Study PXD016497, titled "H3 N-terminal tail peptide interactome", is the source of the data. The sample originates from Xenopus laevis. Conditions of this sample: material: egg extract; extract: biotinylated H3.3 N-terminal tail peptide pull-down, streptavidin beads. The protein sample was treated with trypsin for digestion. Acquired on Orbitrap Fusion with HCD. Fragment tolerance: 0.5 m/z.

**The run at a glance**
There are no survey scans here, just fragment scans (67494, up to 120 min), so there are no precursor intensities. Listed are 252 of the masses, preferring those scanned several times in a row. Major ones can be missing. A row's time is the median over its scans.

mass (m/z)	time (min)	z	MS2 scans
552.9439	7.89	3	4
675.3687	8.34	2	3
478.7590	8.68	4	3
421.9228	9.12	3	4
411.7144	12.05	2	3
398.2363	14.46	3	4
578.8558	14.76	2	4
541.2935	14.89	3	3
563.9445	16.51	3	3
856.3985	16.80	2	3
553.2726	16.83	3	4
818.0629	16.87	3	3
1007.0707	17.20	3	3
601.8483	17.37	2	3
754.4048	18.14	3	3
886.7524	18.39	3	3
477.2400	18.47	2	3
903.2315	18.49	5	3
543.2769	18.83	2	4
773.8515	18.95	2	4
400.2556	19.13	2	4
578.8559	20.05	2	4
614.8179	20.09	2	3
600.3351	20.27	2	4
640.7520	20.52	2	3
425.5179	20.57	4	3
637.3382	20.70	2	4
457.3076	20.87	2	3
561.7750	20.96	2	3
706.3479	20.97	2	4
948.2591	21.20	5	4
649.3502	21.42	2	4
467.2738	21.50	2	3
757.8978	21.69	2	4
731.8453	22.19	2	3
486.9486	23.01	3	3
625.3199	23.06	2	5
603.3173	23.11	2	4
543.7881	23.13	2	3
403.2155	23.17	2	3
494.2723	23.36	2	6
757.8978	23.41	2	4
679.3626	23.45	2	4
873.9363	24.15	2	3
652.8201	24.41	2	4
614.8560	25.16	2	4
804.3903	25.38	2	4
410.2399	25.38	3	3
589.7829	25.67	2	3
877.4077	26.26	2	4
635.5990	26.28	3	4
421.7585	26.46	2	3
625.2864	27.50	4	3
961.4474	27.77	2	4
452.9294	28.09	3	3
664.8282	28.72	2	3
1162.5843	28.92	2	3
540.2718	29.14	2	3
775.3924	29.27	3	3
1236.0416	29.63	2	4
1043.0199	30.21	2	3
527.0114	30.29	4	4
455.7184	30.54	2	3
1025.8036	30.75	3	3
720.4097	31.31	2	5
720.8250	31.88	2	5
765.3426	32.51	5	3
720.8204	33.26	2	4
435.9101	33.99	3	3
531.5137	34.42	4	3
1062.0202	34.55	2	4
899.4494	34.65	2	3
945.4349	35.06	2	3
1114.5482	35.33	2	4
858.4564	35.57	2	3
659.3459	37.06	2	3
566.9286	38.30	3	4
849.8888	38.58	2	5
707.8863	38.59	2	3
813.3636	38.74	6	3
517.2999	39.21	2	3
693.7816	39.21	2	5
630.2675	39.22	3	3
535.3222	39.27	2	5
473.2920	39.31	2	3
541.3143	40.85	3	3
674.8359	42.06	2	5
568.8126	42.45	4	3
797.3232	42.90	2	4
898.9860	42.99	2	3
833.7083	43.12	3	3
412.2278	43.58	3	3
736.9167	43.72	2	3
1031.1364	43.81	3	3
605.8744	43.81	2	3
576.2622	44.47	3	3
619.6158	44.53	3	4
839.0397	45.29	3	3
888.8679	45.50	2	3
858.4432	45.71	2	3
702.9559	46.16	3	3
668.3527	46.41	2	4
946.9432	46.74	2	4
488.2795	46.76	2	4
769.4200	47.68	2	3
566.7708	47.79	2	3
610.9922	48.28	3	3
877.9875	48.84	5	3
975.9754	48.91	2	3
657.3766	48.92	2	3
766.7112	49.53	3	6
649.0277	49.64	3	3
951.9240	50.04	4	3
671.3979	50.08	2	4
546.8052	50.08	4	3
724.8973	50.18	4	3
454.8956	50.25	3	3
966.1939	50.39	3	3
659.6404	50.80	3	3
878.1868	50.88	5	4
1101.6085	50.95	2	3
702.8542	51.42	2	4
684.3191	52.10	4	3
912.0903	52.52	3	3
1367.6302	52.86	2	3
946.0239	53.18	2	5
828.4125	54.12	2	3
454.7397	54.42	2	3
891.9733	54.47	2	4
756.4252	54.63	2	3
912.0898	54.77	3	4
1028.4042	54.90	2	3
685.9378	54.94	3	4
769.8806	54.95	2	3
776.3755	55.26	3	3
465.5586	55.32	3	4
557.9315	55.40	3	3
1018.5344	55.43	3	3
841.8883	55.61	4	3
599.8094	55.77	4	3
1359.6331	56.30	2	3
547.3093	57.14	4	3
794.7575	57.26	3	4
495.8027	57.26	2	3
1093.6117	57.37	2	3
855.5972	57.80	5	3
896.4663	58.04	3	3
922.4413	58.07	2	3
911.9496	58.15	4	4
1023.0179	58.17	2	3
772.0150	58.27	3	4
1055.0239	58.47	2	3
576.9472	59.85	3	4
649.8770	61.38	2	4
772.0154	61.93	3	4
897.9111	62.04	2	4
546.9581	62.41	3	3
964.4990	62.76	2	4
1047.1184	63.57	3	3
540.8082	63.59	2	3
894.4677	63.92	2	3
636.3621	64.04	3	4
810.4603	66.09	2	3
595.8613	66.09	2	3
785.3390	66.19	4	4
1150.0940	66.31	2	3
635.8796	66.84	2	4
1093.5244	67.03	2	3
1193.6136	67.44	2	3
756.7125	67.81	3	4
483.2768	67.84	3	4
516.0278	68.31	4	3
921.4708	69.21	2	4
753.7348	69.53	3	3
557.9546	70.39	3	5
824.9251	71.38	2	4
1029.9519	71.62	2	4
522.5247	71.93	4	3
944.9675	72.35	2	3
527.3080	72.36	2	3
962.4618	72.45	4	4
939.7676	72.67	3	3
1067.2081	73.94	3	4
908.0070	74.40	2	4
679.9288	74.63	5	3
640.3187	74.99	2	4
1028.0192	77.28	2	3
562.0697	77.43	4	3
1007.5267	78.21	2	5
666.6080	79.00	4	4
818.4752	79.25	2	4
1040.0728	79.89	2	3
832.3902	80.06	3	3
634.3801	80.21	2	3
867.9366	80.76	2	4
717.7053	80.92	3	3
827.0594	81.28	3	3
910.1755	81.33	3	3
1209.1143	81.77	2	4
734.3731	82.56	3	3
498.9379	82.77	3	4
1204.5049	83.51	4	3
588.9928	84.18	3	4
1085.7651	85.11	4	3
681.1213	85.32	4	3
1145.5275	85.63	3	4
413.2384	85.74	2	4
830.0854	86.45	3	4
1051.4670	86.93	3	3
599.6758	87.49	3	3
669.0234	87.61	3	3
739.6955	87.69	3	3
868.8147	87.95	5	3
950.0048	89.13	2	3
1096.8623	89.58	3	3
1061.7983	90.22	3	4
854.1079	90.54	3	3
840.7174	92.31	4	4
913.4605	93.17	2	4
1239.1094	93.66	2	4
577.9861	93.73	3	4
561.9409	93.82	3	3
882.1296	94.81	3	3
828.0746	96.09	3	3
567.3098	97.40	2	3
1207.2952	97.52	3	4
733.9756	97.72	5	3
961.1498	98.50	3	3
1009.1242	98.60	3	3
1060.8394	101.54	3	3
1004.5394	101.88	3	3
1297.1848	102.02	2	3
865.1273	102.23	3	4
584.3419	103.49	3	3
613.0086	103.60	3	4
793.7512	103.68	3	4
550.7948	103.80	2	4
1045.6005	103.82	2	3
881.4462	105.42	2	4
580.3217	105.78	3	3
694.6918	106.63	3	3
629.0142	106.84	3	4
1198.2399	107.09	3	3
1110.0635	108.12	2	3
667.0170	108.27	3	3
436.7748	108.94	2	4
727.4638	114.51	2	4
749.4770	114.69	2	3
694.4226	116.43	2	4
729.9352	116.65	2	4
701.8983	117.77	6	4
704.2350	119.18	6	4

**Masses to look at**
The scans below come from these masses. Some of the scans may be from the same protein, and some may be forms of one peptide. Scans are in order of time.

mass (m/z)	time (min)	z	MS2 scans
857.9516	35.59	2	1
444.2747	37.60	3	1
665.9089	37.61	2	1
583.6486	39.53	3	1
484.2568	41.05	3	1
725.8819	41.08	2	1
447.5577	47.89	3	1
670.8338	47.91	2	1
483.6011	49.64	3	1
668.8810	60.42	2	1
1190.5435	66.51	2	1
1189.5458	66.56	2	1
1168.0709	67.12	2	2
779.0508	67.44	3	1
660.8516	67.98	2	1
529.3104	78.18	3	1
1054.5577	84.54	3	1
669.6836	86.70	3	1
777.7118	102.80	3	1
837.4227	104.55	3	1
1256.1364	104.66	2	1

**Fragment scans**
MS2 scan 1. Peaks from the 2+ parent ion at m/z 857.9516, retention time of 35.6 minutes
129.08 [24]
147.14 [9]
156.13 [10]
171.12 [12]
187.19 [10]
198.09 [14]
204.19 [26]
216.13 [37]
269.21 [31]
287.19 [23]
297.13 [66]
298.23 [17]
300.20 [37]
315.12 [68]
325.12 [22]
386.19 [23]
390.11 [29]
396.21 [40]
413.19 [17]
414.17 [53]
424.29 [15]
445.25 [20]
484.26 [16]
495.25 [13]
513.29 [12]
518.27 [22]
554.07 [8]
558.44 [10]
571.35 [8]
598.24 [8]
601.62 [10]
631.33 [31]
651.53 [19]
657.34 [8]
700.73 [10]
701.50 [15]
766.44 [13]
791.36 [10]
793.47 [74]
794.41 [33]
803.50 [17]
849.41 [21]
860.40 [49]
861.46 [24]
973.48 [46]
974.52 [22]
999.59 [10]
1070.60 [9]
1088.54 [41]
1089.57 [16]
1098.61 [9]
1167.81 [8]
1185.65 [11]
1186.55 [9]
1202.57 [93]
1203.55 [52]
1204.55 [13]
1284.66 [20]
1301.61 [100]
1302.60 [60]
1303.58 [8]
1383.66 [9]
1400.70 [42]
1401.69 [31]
Marked peaks: y(1) at 147.14; y(2) at 204.19; y(4) at 390.11; y(5) at 518.27; y(6) at 631.33; y(8) at 803.50; y(9) at 860.40; y(10) at 973.48; y(11) at 1088.54; y(12) at 1202.57; y(13) at 1301.61; y(13)^2+ at 651.53; y(14) at 1400.70; y(14)^2+ at 700.73; b(3) at 216.13; b(4) at 315.12; b(5) at 414.17; b(6) at 513.29; y(11)-H2O at 1070.60; y(13)-NH3 at 1284.66; y(14)-NH3 at 1383.66; b(3)-H2O at 198.09; b(4)-H2O at 297.13; b(5)-H2O at 396.21; b(6)-H2O at 495.25; a(4) at 287.19; a(5) at 386.19; b(2) or y(1)-H2O at 129.08; y(9) isotope at 861.46; y(10) isotope at 974.52; y(11) isotope at 1089.57; y(12) isotope at 1203.55; y(13) isotope at 1302.60; y(14) isotope at 1401.69
Possible sequences:
  GASVVVNDLGGDIKGEGK, 99%
Protein: Peroxisomal multifunctional enzyme type 2 (hsd17b4.L, Q6GMC3)

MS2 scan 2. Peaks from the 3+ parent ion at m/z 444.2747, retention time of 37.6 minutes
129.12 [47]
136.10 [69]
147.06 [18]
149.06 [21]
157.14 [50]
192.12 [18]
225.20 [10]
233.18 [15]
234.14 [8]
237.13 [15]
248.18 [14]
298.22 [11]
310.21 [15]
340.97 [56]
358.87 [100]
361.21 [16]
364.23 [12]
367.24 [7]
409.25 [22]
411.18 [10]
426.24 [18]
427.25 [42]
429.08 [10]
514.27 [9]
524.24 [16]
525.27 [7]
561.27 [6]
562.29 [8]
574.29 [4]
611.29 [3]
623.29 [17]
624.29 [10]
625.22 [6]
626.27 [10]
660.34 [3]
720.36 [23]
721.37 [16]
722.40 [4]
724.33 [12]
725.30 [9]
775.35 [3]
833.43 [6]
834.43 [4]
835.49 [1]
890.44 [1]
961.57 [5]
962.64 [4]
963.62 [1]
Marked peaks: y(1) at 147.06; y(2) at 310.21; y(4) at 524.24; y(5) at 623.29; y(6) at 720.36; y(6)^2+ at 361.21; y(7) at 833.43; y(8) at 961.57; y(9)^3+ at 364.23; y(10)^2+ at 574.29; b(6) at 611.29; y(1)-H2O at 129.12; a(2) at 157.14; imm Y at 136.10; y(4) isotope at 525.27
Possible sequences:
  AIGQKLPVTLYK, 99%
Protein: Peroxisomal multifunctional enzyme type 2 (hsd17b4.L, Q6GMC3)

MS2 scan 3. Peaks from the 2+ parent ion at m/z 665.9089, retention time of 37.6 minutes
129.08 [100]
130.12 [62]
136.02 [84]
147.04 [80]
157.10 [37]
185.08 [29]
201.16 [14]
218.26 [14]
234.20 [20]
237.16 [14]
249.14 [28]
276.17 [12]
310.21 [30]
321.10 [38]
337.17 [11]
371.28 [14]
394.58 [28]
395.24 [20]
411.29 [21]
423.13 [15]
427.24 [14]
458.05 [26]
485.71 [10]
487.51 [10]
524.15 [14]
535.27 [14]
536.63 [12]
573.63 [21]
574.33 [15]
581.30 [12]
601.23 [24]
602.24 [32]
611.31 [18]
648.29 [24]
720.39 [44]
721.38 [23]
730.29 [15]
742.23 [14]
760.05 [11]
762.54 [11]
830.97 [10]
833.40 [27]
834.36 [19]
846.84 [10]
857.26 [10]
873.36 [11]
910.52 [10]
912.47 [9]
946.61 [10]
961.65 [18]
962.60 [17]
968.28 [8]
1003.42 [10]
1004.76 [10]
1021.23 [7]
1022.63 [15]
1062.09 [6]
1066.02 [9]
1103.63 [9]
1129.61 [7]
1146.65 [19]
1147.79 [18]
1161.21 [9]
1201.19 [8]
The same neutral mass as scan 2, in a different charge state and at about the same time. Recurring here: that scan's b(6), y(1), y(2), y(4), y(6), y(7) and y(8).
Marked peaks: y(1) at 147.04; y(2) at 310.21; y(3) at 423.13; y(4) at 524.15; y(6) at 720.39; y(7) at 833.40; y(8) at 961.65; y(10) at 1146.65; b(2) at 185.08; b(6) at 611.31; y(1)-H2O at 129.08; y(10)-NH3 at 1129.61; a(2) at 157.10; imm Y at 136.02; y(6) isotope at 721.38; y(7) isotope at 834.36
Possible sequences:
  AIGQKLPVTLYK, 99%
Protein: Peroxisomal multifunctional enzyme type 2 (hsd17b4.L, Q6GMC3)

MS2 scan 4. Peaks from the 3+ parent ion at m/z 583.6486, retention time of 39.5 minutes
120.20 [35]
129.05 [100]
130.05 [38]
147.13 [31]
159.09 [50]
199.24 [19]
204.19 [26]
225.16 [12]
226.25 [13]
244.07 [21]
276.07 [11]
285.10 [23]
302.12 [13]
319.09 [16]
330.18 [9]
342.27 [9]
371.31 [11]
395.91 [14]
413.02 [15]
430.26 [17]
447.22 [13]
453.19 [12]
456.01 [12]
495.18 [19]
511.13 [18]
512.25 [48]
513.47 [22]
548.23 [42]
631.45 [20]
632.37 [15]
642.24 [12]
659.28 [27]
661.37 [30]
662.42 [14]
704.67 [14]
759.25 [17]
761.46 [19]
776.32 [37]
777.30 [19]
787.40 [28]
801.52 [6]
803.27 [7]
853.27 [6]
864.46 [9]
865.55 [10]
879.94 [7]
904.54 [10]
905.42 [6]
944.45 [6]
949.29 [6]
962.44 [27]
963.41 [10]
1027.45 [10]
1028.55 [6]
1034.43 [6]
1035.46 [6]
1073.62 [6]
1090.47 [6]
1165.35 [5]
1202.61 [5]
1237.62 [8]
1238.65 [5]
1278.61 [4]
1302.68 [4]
Marked peaks: y(1) at 147.13; y(2) at 204.19; y(3) at 319.09; y(4) at 447.22; y(5) at 548.23; y(6) at 661.37; y(7) at 776.32; y(8) at 962.44; y(9) at 1090.47; y(10) at 1237.62; y(12)^2+ at 704.67; y(13)^2+ at 761.46; b(3) at 342.27; b(5) at 512.25; b(6) at 659.28; b(6)^2+ at 330.18; b(7) at 787.40; b(11) at 1302.68; y(1)-H2O at 129.05; y(3)-NH3 at 302.12; y(4)-NH3 at 430.26; y(8)-H2O at 944.45; b(5)-NH3 at 495.18; b(6)-NH3 at 642.24; imm F at 120.20; imm W at 159.09; y(6) isotope at 662.42; y(7) isotope at 777.30; y(8) isotope at 963.41; y(10) isotope at 1238.65
Possible sequences:
  KVNAVFQWDITKDGK, 99%
Protein: Peroxisomal multifunctional enzyme type 2 (hsd17b4.L, Q6GMC3)

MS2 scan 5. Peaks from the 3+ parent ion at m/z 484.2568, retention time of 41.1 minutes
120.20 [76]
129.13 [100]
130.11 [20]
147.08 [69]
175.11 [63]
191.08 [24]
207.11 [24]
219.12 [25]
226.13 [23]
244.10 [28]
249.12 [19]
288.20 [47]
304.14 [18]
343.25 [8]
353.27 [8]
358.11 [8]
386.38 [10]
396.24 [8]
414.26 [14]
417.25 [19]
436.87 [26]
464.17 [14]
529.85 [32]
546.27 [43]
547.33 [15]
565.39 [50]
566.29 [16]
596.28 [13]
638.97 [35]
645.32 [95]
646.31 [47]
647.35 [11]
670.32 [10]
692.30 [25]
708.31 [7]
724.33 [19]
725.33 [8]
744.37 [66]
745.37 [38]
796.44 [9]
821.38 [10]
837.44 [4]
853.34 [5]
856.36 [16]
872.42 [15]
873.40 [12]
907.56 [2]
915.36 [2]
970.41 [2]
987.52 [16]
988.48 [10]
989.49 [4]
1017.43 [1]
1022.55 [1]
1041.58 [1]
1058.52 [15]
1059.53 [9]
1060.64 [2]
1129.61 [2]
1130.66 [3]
Marked peaks: y(2) at 288.20; y(3) at 417.25; y(4) at 546.27; y(5) at 645.32; y(6) at 744.37; y(7) at 872.42; y(7)^2+ at 436.87; y(8) at 987.52; y(9) at 1058.52; y(9)^2+ at 529.85; y(10) at 1129.61; y(10)^2+ at 565.39; b(5) at 464.17; y(8)-NH3 at 970.41; b(3)-H2O at 304.14; a(2) at 147.08; y(1) or b(2) at 175.11; y(11)^2+ or b(12)^2+ at 638.97; imm F at 120.20; y(4) isotope at 547.33; y(5) isotope at 646.31; y(6) isotope at 745.37; y(8) isotope at 988.48; y(9) isotope at 1059.53
Possible sequences:
  SSFAADKVVEEIR, 99%
Protein: Peroxisomal multifunctional enzyme type 2 (hsd17b4.L, Q6GMC3)

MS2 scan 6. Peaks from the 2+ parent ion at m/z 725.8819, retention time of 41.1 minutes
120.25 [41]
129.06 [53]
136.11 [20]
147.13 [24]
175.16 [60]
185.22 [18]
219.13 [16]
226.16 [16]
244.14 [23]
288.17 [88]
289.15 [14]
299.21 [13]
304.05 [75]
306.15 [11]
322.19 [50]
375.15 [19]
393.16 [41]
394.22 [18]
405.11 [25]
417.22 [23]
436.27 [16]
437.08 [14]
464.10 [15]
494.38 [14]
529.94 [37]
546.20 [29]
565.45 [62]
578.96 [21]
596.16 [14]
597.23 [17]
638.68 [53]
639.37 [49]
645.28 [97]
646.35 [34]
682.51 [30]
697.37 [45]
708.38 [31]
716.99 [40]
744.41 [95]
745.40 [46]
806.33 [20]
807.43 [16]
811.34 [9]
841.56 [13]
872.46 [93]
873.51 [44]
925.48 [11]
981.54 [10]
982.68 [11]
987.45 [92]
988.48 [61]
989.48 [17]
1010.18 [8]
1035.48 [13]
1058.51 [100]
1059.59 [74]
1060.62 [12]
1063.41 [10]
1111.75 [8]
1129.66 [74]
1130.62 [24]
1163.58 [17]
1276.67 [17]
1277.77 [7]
The same neutral mass as scan 5, at another charge and at about the same time. Recurring here: that scan's y(5), y(6), y(7), y(8), y(9), y(9)^2+, y(10) and y(10)^2+.
Marked peaks: y(2) at 288.17; y(3) at 417.22; y(4) at 546.20; y(5) at 645.28; y(6) at 744.41; y(7) at 872.46; y(8) at 987.45; y(8)^2+ at 494.38; y(9) at 1058.51; y(9)^2+ at 529.94; y(10) at 1129.66; y(10)^2+ at 565.45; y(12)^2+ at 682.51; b(3) at 322.19; b(4) at 393.16; b(5) at 464.10; b(8) at 806.33; b(11) at 1163.58; b(3)-H2O at 304.05; b(4)-H2O at 375.15; a(2) at 147.13; a(5) at 436.27; y(1) or b(2) at 175.16; y(11) or b(12) at 1276.67; precursor-H2O^2+ at 716.99; imm F at 120.25; y(5) isotope at 646.35; y(6) isotope at 745.40; y(7) isotope at 873.51; y(8) isotope at 988.48; y(9) isotope at 1059.59; y(10) isotope at 1130.62
Possible sequences:
  SSFAADKVVEEIR, 99%
Protein: Peroxisomal multifunctional enzyme type 2 (hsd17b4.L, Q6GMC3)

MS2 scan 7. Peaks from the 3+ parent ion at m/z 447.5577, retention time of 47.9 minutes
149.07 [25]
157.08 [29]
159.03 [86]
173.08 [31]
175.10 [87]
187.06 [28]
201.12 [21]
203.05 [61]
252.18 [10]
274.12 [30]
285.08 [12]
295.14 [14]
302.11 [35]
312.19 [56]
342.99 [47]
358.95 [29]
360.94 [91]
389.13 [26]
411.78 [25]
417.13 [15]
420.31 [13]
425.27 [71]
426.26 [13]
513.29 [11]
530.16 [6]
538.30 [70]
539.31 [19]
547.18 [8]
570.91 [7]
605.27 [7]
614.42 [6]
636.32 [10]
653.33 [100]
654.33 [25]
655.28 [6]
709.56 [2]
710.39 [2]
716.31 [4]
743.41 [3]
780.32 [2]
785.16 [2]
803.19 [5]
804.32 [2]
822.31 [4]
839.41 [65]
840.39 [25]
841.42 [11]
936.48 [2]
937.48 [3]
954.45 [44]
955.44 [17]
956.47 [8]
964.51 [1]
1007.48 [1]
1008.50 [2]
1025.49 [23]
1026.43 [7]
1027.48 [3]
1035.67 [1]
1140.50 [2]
Marked peaks: y(1) at 175.10; y(2) at 312.19; y(3) at 425.27; y(4) at 538.30; y(5) at 653.33; y(6) at 839.41; y(6)^2+ at 420.31; y(7) at 954.45; y(8) at 1025.49; y(8)^2+ at 513.29; y(9) at 1140.50; y(9)^2+ at 570.91; y(10)^2+ at 614.42; b(2) at 201.12; b(7) at 803.19; y(1)-H2O at 157.08; y(2)-NH3 at 295.14; y(5)-NH3 at 636.32; y(6)-NH3 at 822.31; y(7)-H2O at 936.48; y(7)-NH3 at 937.48; y(8)-NH3 at 1008.50; y(10)-H2O^2+ at 605.27; a(2) at 173.08; imm W at 159.03; y(3) isotope at 426.26; y(4) isotope at 539.31; y(5) isotope at 654.33; b(7) isotope at 804.32; y(6) isotope at 840.39; y(7) isotope at 955.44; y(8) isotope at 1026.43
Possible sequences:
  ISDADWDIIHR, 99%
Protein: Peroxisomal multifunctional enzyme type 2 (hsd17b4.L, Q6GMC3)

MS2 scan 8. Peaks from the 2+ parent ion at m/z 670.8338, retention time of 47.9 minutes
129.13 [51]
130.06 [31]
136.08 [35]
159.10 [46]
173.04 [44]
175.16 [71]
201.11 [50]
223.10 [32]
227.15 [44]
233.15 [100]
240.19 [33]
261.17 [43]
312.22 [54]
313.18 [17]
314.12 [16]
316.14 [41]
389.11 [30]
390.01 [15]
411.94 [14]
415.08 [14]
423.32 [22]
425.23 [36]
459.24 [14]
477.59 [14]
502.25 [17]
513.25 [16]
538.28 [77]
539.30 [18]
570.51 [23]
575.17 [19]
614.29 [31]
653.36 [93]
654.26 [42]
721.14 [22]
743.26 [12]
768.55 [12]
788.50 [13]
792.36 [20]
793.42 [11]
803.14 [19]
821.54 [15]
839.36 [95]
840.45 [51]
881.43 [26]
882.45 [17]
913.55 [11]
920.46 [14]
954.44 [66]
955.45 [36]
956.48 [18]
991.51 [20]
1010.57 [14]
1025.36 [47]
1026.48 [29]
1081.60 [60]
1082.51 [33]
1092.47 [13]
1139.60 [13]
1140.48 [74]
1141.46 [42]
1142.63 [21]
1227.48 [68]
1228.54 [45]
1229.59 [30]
The same neutral mass as scan 7, in a different charge state and at about the same time. The peaks in common include that scan's y(4), y(5), y(6), y(7), y(8), y(8)^2+, y(9) and y(10)^2+.
Marked peaks: y(1) at 175.16; y(2) at 312.22; y(3) at 425.23; y(4) at 538.28; y(5) at 653.36; y(6) at 839.36; y(7) at 954.44; y(8) at 1025.36; y(8)^2+ at 513.25; y(9) at 1140.48; y(10) at 1227.48; y(10)^2+ at 614.29; b(2) at 201.11; b(3) at 316.14; b(5) at 502.25; b(7) at 803.14; a(2) at 173.04; imm W at 159.10; y(4) isotope at 539.30; y(5) isotope at 654.26; y(6) isotope at 840.45; y(7) isotope at 955.45; y(8) isotope at 1026.48; y(9) isotope at 1141.46; y(10) isotope at 1228.54
Possible sequences:
  ISDADWDIIHR, 99%
Protein: Peroxisomal multifunctional enzyme type 2 (hsd17b4.L, Q6GMC3)

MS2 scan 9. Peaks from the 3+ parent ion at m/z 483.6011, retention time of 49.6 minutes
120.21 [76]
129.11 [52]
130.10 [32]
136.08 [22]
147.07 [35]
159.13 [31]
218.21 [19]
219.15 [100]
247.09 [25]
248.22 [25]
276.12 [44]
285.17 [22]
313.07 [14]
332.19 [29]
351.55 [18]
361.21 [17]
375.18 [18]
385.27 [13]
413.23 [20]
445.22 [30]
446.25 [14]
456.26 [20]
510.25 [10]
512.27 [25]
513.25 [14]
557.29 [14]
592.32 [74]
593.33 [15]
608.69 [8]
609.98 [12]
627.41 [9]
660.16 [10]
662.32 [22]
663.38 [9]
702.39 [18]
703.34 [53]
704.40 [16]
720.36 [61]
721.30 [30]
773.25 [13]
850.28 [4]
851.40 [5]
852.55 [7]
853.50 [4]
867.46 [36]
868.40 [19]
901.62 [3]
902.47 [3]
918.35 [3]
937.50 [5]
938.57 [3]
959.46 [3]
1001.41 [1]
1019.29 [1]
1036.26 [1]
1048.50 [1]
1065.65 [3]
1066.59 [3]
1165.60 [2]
Compared with scan 4, this peptide measures about 300.14 Da lighter. The peaks in common include scan 4's b(5) and y(1). Shifted by that mass: that scan's y(6) to 361.21 (y(3) here), y(8) to 662.32 (y(5) here), y(10) to 937.50 (y(7) here).
Marked peaks: y(1) at 147.07; y(3) at 361.21; y(5) at 662.32; y(7) at 937.50; b(4) at 413.23; b(5) at 512.27; y(1)-H2O at 129.11; b(10)-H2O^2+ at 592.32; a(4) or b(7)-H2O^2+ at 385.27; y(8)-NH3^2+ or y(8)-H2O^2+ at 510.25; imm F at 120.21; imm W at 159.13; y(5) isotope at 663.38; y(7) isotope at 938.57
Possible sequences:
  KVNAVFQWDITK, 85%
Protein: Peroxisomal multifunctional enzyme type 2 (hsd17b4.L, Q6GMC3)

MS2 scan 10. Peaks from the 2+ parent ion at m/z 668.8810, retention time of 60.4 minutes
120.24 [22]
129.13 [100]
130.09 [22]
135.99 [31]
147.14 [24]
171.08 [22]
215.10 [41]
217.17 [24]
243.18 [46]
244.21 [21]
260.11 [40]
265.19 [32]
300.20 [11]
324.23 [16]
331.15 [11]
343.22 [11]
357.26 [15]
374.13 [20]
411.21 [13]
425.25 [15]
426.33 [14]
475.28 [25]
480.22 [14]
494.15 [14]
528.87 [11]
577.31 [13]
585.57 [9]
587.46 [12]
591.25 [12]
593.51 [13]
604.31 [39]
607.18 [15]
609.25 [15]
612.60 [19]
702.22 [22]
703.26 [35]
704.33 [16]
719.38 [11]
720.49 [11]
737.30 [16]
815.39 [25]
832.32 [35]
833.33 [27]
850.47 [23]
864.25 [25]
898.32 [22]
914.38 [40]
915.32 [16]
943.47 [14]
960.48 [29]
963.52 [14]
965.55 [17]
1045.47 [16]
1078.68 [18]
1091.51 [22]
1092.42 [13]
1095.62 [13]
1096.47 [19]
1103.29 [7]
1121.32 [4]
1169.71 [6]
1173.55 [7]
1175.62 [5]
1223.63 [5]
Marked peaks: y(2) at 260.11; y(3) at 331.15; y(4) at 494.15; y(5) at 609.25; y(6) at 737.30; y(7) at 850.47; y(8) at 963.52; y(10) at 1223.63; y(10)^2+ at 612.60; b(2) at 243.18; b(3) at 374.13; y(5)-H2O at 591.25; y(6)-H2O at 719.38; a(2) at 215.10; imm Y at 135.99
Possible sequences:
  LEMILKDYAKL, 99%
Protein: Peroxisomal multifunctional enzyme type 2 (hsd17b4.L, Q6GMC3)

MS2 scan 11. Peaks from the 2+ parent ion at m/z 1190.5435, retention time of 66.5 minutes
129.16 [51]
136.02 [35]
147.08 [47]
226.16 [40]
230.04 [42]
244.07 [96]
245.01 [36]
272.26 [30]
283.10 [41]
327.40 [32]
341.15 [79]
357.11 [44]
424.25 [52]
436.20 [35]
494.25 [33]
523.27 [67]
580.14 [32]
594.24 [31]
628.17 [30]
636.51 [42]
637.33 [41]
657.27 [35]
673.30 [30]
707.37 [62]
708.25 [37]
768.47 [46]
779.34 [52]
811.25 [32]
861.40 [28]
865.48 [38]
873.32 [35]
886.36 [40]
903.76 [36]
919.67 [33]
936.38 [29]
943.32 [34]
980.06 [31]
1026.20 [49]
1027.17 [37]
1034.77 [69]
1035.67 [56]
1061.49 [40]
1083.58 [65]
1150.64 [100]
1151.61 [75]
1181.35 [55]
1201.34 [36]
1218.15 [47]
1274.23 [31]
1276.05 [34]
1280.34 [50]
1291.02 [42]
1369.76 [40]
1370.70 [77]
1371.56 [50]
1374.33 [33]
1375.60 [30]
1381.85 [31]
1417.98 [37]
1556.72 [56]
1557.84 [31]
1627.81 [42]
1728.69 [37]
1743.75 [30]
Marked peaks: y(1) at 147.08; y(4) at 436.20; y(6) at 636.51; y(7) at 707.37; y(9) at 865.48; y(10) at 936.38; y(11) at 1083.58; y(14) at 1370.70; y(16) at 1556.72; y(17) at 1627.81; y(18) at 1728.69; b(17) at 1743.75; y(1)-H2O at 129.16; a(2) at 283.10; y(5) or b(4) at 523.27; precursor-H2O^2+ at 1181.35; imm Y at 136.02; y(14) isotope at 1371.56; y(16) isotope at 1557.84
Possible sequences:
  FYPDQTAGQ(deam)SEAFASAALSSSDK selected as M+1, 45%
  FYPDQTAGQSEAFASAALSSSDK selected as M+2, 40%
Either deamidation, or the instrument picked a heavier isotope.
Protein: Mitochondrial chaperone BCS1 (bcs1l, Q7ZTL7)

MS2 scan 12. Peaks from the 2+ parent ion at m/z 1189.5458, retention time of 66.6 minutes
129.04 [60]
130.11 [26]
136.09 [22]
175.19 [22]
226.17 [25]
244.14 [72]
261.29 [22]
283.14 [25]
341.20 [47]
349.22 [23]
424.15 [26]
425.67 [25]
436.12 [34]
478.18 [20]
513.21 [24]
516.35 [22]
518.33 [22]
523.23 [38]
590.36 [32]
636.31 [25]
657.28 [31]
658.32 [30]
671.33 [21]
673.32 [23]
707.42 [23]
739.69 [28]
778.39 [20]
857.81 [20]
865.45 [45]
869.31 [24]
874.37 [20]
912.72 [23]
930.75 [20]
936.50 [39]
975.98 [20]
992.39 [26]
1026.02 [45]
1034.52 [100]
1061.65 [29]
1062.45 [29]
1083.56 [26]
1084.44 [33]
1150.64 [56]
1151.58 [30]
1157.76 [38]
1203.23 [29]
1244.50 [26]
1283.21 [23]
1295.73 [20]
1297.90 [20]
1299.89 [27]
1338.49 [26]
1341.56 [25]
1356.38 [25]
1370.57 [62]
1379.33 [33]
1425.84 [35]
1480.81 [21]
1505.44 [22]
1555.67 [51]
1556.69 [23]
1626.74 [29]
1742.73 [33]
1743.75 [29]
Marked peaks: y(3) at 349.22; y(4) at 436.12; y(6) at 636.31; y(7) at 707.42; y(8) at 778.39; y(9) at 865.45; y(10) at 936.50; y(11) at 1083.56; y(14) at 1370.57; y(16) at 1555.67; y(17) at 1626.74; y(21)^2+ at 1034.52; b(17) at 1742.73; y(1)-H2O at 129.04; y(2)-H2O at 244.14; a(2) at 283.14; y(5) or b(4) at 523.23; imm Y at 136.09; y(16) isotope at 1556.69; b(17) isotope at 1743.75
Possible sequences:
  FYPDQTAGQSEAFASAALSSSDK, 99%
Protein: Mitochondrial chaperone BCS1 (bcs1l, Q7ZTL7)

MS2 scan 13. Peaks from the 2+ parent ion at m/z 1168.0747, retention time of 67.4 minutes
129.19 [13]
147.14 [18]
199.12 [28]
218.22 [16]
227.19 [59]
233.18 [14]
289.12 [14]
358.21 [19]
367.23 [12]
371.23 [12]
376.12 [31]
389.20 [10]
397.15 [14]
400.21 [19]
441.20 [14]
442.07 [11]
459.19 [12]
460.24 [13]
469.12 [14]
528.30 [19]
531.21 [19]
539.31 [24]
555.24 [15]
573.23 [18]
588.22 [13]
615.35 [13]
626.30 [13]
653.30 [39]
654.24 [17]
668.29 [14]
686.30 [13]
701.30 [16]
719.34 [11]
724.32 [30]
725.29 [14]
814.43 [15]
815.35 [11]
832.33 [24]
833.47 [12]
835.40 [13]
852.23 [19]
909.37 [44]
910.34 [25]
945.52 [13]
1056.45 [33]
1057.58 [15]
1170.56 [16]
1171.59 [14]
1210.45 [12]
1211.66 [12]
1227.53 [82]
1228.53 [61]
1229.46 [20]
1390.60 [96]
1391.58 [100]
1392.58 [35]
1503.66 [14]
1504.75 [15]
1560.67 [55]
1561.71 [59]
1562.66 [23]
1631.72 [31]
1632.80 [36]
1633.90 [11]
Marked peaks: y(1) at 147.14; y(2) at 218.22; y(3) at 289.12; y(4) at 376.12; y(5) at 539.31; y(6) at 653.30; y(7) at 724.32; y(9) at 909.37; y(10) at 1056.45; y(11) at 1170.56; y(12) at 1227.53; y(13) at 1390.60; y(14) at 1503.66; y(15) at 1560.67; y(16) at 1631.72; b(2) at 227.19; b(3) at 358.21; b(4) at 459.19; b(9) at 832.33; b(10) at 945.52; y(8)-NH3 at 835.40; y(12)-NH3 at 1210.45; b(4)-H2O at 441.20; b(5)-H2O at 528.30; b(6)-H2O at 615.35; b(7)-H2O at 686.30; b(9)-H2O at 814.43; a(2) at 199.12; y(8) or y(17)^2+ at 852.23; y(6) isotope at 654.24; y(7) isotope at 725.29; b(9) isotope at 833.47; y(9) isotope at 910.34; y(10) isotope at 1057.58; y(11) isotope at 1171.59; y(12) isotope at 1228.53; y(13) isotope at 1391.58; y(14) isotope at 1504.75; y(15) isotope at 1561.71; y(16) isotope at 1632.80
Possible sequences:
  IIMTSSAAGIYGNFGQANYSAAK, 99%
Protein: Peroxisomal multifunctional enzyme type 2 (hsd17b4.L, Q6GMC3)

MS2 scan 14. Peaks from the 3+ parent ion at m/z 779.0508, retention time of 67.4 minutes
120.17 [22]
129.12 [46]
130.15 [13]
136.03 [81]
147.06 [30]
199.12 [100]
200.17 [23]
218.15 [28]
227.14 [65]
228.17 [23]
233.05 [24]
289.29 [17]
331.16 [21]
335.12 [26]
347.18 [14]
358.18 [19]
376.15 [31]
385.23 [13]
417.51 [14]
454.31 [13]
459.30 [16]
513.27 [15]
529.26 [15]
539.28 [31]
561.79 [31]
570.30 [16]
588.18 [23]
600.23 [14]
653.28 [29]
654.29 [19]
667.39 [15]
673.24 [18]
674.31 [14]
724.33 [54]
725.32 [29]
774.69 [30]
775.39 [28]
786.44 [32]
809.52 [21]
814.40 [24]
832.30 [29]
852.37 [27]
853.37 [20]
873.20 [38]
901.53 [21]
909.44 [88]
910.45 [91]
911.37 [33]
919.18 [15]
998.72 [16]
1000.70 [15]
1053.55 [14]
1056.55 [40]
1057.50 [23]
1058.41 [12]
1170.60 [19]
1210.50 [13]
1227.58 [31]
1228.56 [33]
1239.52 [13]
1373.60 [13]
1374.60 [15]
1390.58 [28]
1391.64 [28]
Same neutral mass as scan 13, at another charge and at about the same time. Shared peaks include that scan's y(5), y(6), y(7), y(9), y(10), y(11), y(12) and y(13).
Marked peaks: y(1) at 147.06; y(2) at 218.15; y(3) at 289.29; y(4) at 376.15; y(5) at 539.28; y(6) at 653.28; y(7) at 724.33; y(8) at 852.37; y(9) at 909.44; y(10) at 1056.55; y(11) at 1170.60; y(12) at 1227.58; y(13) at 1390.58; b(2) at 227.14; b(3) at 358.18; b(4) at 459.30; b(8) at 775.39; b(9) at 832.30; y(1)-H2O at 129.12; y(12)-NH3 at 1210.50; y(13)-NH3 at 1373.60; b(9)-H2O at 814.40; a(2) at 199.12; imm F at 120.17; imm Y at 136.03; y(7) isotope at 725.32; y(10) isotope at 1057.50; y(13) isotope at 1391.64
Possible sequences:
  IIMTSSAAGIYGNFGQANYSAAK, 99%
Protein: Peroxisomal multifunctional enzyme type 2 (hsd17b4.L, Q6GMC3)

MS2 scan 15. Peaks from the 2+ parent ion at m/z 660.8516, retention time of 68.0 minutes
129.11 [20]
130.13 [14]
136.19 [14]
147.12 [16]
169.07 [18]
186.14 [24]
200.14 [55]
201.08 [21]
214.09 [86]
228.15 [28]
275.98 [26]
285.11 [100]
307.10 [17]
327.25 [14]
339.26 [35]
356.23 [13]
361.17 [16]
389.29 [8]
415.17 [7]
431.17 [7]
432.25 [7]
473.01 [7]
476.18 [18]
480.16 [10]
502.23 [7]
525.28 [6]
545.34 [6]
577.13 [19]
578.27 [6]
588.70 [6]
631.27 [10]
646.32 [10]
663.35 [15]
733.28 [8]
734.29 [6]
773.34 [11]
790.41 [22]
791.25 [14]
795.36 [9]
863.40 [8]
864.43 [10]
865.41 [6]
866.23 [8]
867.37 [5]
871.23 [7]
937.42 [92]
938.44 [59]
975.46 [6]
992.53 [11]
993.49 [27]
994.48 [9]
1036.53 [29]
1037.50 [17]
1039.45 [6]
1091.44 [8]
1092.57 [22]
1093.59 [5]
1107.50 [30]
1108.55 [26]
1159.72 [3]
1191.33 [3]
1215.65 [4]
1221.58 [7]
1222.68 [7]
Relative to scan 9, this peptide measures about 128.09 Da lighter. Shared peaks include scan 9's y(1), y(3) and y(7). Moved by the same mass: scan 9's b(4) to 285.11 (b(3) here).
Marked peaks: y(1) at 147.12; y(3) at 361.17; y(4) at 476.18; y(6) at 790.41; y(7) at 937.42; y(8) at 1036.53; y(9) at 1107.50; y(10) at 1221.58; b(2) at 214.09; b(3) at 285.11; y(1)-H2O at 129.11; y(6)-NH3 at 773.34; y(9)-H2O^2+ at 545.34; a(2) at 186.14; a(4) at 356.23; a(6) at 631.27; y(6) isotope at 791.25; y(7) isotope at 938.44; y(8) isotope at 1037.50; y(9) isotope at 1108.55
Possible sequences:
  VNAVFQWDITK, 99%
Protein: Peroxisomal multifunctional enzyme type 2 (hsd17b4.L, Q6GMC3)

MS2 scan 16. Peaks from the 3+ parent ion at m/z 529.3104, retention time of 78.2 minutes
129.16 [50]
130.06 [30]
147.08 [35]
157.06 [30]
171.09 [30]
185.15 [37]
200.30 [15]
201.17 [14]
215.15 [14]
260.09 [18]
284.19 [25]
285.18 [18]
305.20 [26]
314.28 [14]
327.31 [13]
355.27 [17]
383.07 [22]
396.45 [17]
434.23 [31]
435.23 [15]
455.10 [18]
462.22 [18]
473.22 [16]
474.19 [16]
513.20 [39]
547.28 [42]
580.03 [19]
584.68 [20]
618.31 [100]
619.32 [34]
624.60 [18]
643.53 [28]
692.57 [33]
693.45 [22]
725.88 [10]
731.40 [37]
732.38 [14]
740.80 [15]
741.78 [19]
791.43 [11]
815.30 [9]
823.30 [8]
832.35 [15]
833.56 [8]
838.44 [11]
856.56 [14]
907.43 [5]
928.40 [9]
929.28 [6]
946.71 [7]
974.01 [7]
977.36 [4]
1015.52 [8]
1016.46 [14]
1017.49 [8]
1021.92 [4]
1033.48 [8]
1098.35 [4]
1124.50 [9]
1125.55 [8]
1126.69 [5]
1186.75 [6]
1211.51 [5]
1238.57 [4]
Marked peaks: y(1) at 147.08; y(3) at 305.20; y(4) at 434.23; y(5) at 547.28; y(6) at 618.31; y(7) at 731.40; y(8) at 832.35; y(9)^2+ at 474.19; y(10) at 1033.48; b(2) at 171.09; b(3) at 284.19; y(1)-H2O at 129.16; y(10)-H2O at 1015.52; y(10)-NH3 at 1016.46; b(9)-NH3 at 838.44; a(4) at 355.27; y(6) isotope at 619.32; y(7) isotope at 732.38; y(10)-NH3 isotope at 1017.49
Possible sequences:
  LGLVGLSNTLAIEGTK, 99%
Protein: Peroxisomal multifunctional enzyme type 2 (hsd17b4.L, Q6GMC3)

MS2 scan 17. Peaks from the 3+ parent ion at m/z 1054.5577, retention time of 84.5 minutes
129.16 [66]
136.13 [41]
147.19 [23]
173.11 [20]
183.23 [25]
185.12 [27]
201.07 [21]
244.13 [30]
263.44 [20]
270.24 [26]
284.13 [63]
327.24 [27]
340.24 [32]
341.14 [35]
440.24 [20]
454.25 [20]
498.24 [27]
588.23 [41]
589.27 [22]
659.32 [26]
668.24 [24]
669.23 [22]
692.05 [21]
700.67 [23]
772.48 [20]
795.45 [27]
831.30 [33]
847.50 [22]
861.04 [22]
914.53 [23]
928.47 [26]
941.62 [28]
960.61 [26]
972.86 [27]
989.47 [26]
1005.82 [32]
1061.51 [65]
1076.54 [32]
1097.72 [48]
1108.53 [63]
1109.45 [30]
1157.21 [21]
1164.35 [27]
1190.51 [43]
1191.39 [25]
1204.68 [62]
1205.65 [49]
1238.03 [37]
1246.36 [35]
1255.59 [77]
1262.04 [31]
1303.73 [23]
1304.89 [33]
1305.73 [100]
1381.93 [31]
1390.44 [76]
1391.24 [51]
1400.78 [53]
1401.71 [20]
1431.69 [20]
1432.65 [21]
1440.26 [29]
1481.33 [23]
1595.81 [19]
Marked peaks: y(6) at 588.23; y(7) at 659.32; y(8) at 772.48; y(10) at 989.47; y(11) at 1076.54; y(14) at 1431.69; y(19)^2+ at 1005.82; y(21)^2+ at 1097.72; y(24)^2+ at 1262.04; y(25)^2+ at 1304.89; y(27)^2+ at 1390.44; b(3) at 284.13; b(5) at 440.24; y(12) or y(23)^2+ at 1204.68; imm Y at 136.13; y(14) isotope at 1432.65
Possible sequences:
  LGLVGLSNTLAIEGTKYNIQSNCIAPTAGSR, 99%
Protein: Peroxisomal multifunctional enzyme type 2 (hsd17b4.L, Q6GMC3)

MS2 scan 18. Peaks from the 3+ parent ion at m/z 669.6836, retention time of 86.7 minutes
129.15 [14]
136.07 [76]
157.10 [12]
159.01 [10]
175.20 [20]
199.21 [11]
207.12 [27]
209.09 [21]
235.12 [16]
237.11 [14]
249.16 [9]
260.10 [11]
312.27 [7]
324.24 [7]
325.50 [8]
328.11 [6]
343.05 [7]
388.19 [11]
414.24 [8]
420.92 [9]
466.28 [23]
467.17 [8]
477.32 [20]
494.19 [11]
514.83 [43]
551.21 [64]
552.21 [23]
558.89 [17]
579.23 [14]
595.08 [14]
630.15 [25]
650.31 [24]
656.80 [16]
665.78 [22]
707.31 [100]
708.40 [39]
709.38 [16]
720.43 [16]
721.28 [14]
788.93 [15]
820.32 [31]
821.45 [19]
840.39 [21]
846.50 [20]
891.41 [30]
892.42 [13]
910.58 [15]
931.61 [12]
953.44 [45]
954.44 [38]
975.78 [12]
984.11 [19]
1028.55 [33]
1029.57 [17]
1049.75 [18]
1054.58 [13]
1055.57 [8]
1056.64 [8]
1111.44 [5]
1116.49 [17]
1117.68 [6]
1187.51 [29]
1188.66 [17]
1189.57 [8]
Marked peaks: y(1) at 175.20; y(4) at 494.19; y(5) at 551.21; y(6) at 650.31; y(6)^2+ at 325.50; y(7) at 707.31; y(8) at 820.32; y(9) at 891.41; y(10) at 1054.58; b(3) at 388.19; b(5) at 630.15; b(7) at 840.39; b(7)^2+ at 420.92; b(8) at 953.44; b(8)^2+ at 477.32; b(9) at 1116.49; b(9)^2+ at 558.89; b(10) at 1187.51; y(1)-H2O at 157.10; imm Y at 136.07; y(5) isotope at 552.21; y(7) isotope at 708.40; y(8) isotope at 821.45; y(9) isotope at 892.42; y(10) isotope at 1055.57; b(9) isotope at 1117.68; b(10) isotope at 1188.66
Possible sequences:
  YSHLEPILYALGVGMSTR, 99%
Protein: Peroxisomal multifunctional enzyme type 2 (hsd17b4.L, Q6GMC3)

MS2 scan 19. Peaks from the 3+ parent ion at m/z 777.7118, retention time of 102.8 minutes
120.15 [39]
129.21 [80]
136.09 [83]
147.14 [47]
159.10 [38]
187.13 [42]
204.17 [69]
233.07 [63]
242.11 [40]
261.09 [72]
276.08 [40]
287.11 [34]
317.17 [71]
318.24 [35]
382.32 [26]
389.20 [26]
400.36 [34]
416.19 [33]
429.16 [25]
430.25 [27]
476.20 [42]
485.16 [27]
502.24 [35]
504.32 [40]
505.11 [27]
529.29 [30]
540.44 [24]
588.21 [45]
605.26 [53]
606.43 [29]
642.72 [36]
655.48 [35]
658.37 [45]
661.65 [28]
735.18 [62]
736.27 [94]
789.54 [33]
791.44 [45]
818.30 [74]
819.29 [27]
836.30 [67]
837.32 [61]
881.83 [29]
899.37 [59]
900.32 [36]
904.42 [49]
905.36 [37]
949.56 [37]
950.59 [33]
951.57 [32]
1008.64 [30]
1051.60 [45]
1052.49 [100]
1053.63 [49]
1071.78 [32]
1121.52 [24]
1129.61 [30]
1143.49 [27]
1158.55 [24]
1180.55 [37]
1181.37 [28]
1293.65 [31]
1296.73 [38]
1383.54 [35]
Marked peaks: y(1) at 147.14; y(2) at 204.17; y(3) at 317.17; y(4) at 416.19; y(5) at 529.29; y(6) at 658.37; y(7) at 789.54; y(9) at 1051.60; y(10) at 1180.55; b(6) at 588.21; b(7) at 735.18; b(8) at 836.30; b(4)-H2O at 382.32; b(9) or b(17)-H2O^2+ at 949.56; imm F at 120.15; y(10) isotope at 1181.37
Possible sequences:
  GRADTSFTLSDEDFMELVLGK, 99%
Protein: Peroxisomal multifunctional enzyme type 2 (hsd17b4.L, Q6GMC3)

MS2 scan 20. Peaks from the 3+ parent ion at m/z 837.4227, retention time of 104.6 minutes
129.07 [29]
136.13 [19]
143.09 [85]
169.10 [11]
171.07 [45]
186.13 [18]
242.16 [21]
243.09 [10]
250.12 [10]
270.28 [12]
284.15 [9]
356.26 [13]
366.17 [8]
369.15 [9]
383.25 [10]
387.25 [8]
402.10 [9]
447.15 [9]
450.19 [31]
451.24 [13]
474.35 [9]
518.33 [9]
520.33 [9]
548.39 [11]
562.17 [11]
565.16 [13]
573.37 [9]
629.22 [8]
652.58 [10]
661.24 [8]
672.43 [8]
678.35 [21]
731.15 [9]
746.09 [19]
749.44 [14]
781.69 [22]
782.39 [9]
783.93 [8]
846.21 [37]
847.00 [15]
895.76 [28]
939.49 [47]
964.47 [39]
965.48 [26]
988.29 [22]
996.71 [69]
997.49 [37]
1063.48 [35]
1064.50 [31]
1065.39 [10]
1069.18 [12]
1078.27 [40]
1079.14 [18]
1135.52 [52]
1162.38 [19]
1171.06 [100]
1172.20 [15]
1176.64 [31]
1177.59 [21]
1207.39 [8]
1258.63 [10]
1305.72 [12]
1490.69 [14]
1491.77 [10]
Marked peaks: y(4) at 450.19; y(5) at 565.16; y(6) at 678.35; y(7) at 749.44; y(9) at 964.47; y(10) at 1063.48; y(11) at 1176.64; y(14) at 1490.69; y(14)^2+ at 746.09; y(15)^2+ at 781.69; y(16)^2+ at 846.21; y(17)^2+ at 895.76; y(19)^2+ at 996.71; y(20)^2+ at 1078.27; y(21)^2+ at 1135.52; y(22)^2+ at 1171.06; b(2) at 171.07; b(3) at 242.16; b(4) at 356.26; y(6)-NH3 at 661.24; y(7)-H2O^2+ at 366.17; y(20)-H2O^2+ at 1069.18; a(2) at 143.09; imm Y at 136.13; y(4) isotope at 451.24; y(9) isotope at 965.48; y(11) isotope at 1177.59; y(14) isotope at 1491.77
Possible sequences:
  AVANYDSVEAGEKLVQSALDAFGR, 99%
Protein: Peroxisomal multifunctional enzyme type 2 (hsd17b4.L, Q6GMC3)

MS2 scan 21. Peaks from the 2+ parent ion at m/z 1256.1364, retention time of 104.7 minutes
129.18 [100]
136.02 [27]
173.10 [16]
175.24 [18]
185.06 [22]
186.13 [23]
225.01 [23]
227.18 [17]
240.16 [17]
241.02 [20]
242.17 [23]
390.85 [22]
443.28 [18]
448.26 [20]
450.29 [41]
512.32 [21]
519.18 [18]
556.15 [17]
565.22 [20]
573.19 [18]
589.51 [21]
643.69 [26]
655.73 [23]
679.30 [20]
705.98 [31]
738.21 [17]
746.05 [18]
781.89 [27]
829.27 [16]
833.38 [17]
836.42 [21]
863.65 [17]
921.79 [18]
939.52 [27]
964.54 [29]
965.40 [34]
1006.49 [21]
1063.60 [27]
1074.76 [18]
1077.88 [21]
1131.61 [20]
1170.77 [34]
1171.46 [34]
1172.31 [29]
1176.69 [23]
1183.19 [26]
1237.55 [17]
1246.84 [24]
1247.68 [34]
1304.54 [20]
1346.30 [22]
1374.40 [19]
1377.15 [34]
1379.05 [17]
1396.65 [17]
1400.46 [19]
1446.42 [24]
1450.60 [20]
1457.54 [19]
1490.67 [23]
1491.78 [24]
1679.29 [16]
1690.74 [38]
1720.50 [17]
Marked peaks: y(1) at 175.24; y(4) at 450.29; y(5) at 565.22; y(8) at 836.42; y(9) at 964.54; y(10) at 1063.60; y(11) at 1176.69; y(14)^2+ at 746.05; y(16) at 1690.74; y(22)^2+ at 1170.77; b(3) at 242.17; b(5) at 519.18; precursor-H2O^2+ at 1246.84; imm Y at 136.02
Possible sequences:
  AVANYDSVEAGEKLVQSALDAFGR selected as M+1, 99%
Protein: Peroxisomal multifunctional enzyme type 2 (hsd17b4.L, Q6GMC3)

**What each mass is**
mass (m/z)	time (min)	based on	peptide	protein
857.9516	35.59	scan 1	GASVVVNDLGGDIKGEGK	hsd17b4.L
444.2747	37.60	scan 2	AIGQKLPVTLYK	hsd17b4.L
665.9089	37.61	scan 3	AIGQKLPVTLYK	hsd17b4.L
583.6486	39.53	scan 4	KVNAVFQWDITKDGK	hsd17b4.L
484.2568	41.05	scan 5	SSFAADKVVEEIR	hsd17b4.L
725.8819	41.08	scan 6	SSFAADKVVEEIR	hsd17b4.L
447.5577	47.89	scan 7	ISDADWDIIHR	hsd17b4.L
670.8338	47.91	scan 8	ISDADWDIIHR	hsd17b4.L
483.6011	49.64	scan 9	KVNAVFQWDITK	hsd17b4.L
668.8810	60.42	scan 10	LEMILKDYAKL	hsd17b4.L
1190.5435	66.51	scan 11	FYPDQTAGQ(deam)SEAFASAALSSSDK selected as M+1 (uncertain)	bcs1l
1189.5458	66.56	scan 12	FYPDQTAGQSEAFASAALSSSDK	bcs1l
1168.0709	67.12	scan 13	IIMTSSAAGIYGNFGQANYSAAK	hsd17b4.L
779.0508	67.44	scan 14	IIMTSSAAGIYGNFGQANYSAAK	hsd17b4.L
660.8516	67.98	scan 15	VNAVFQWDITK	hsd17b4.L
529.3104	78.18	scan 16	LGLVGLSNTLAIEGTK	hsd17b4.L
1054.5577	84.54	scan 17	LGLVGLSNTLAIEGTKYNIQSNCIAPTAGSR	hsd17b4.L
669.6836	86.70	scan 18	YSHLEPILYALGVGMSTR	hsd17b4.L
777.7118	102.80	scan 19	GRADTSFTLSDEDFMELVLGK	hsd17b4.L
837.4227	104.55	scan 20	AVANYDSVEAGEKLVQSALDAFGR	hsd17b4.L
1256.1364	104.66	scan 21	AVANYDSVEAGEKLVQSALDAFGR selected as M+1	hsd17b4.L

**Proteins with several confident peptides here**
- Scans 1, 2, 3, 4, 5, 6, 7, 8, 9, 10, 13, 14, 15, 16, 17, 18, 19, 20 and 21: 14 peptides of Peroxisomal multifunctional enzyme type 2 (hsd17b4.L, Q6GMC3). These scans cover residues 34-64, 70-93, 112-122, 147-200, 330-359, 649-663, 687-707 and 731-741 of its 741 residues.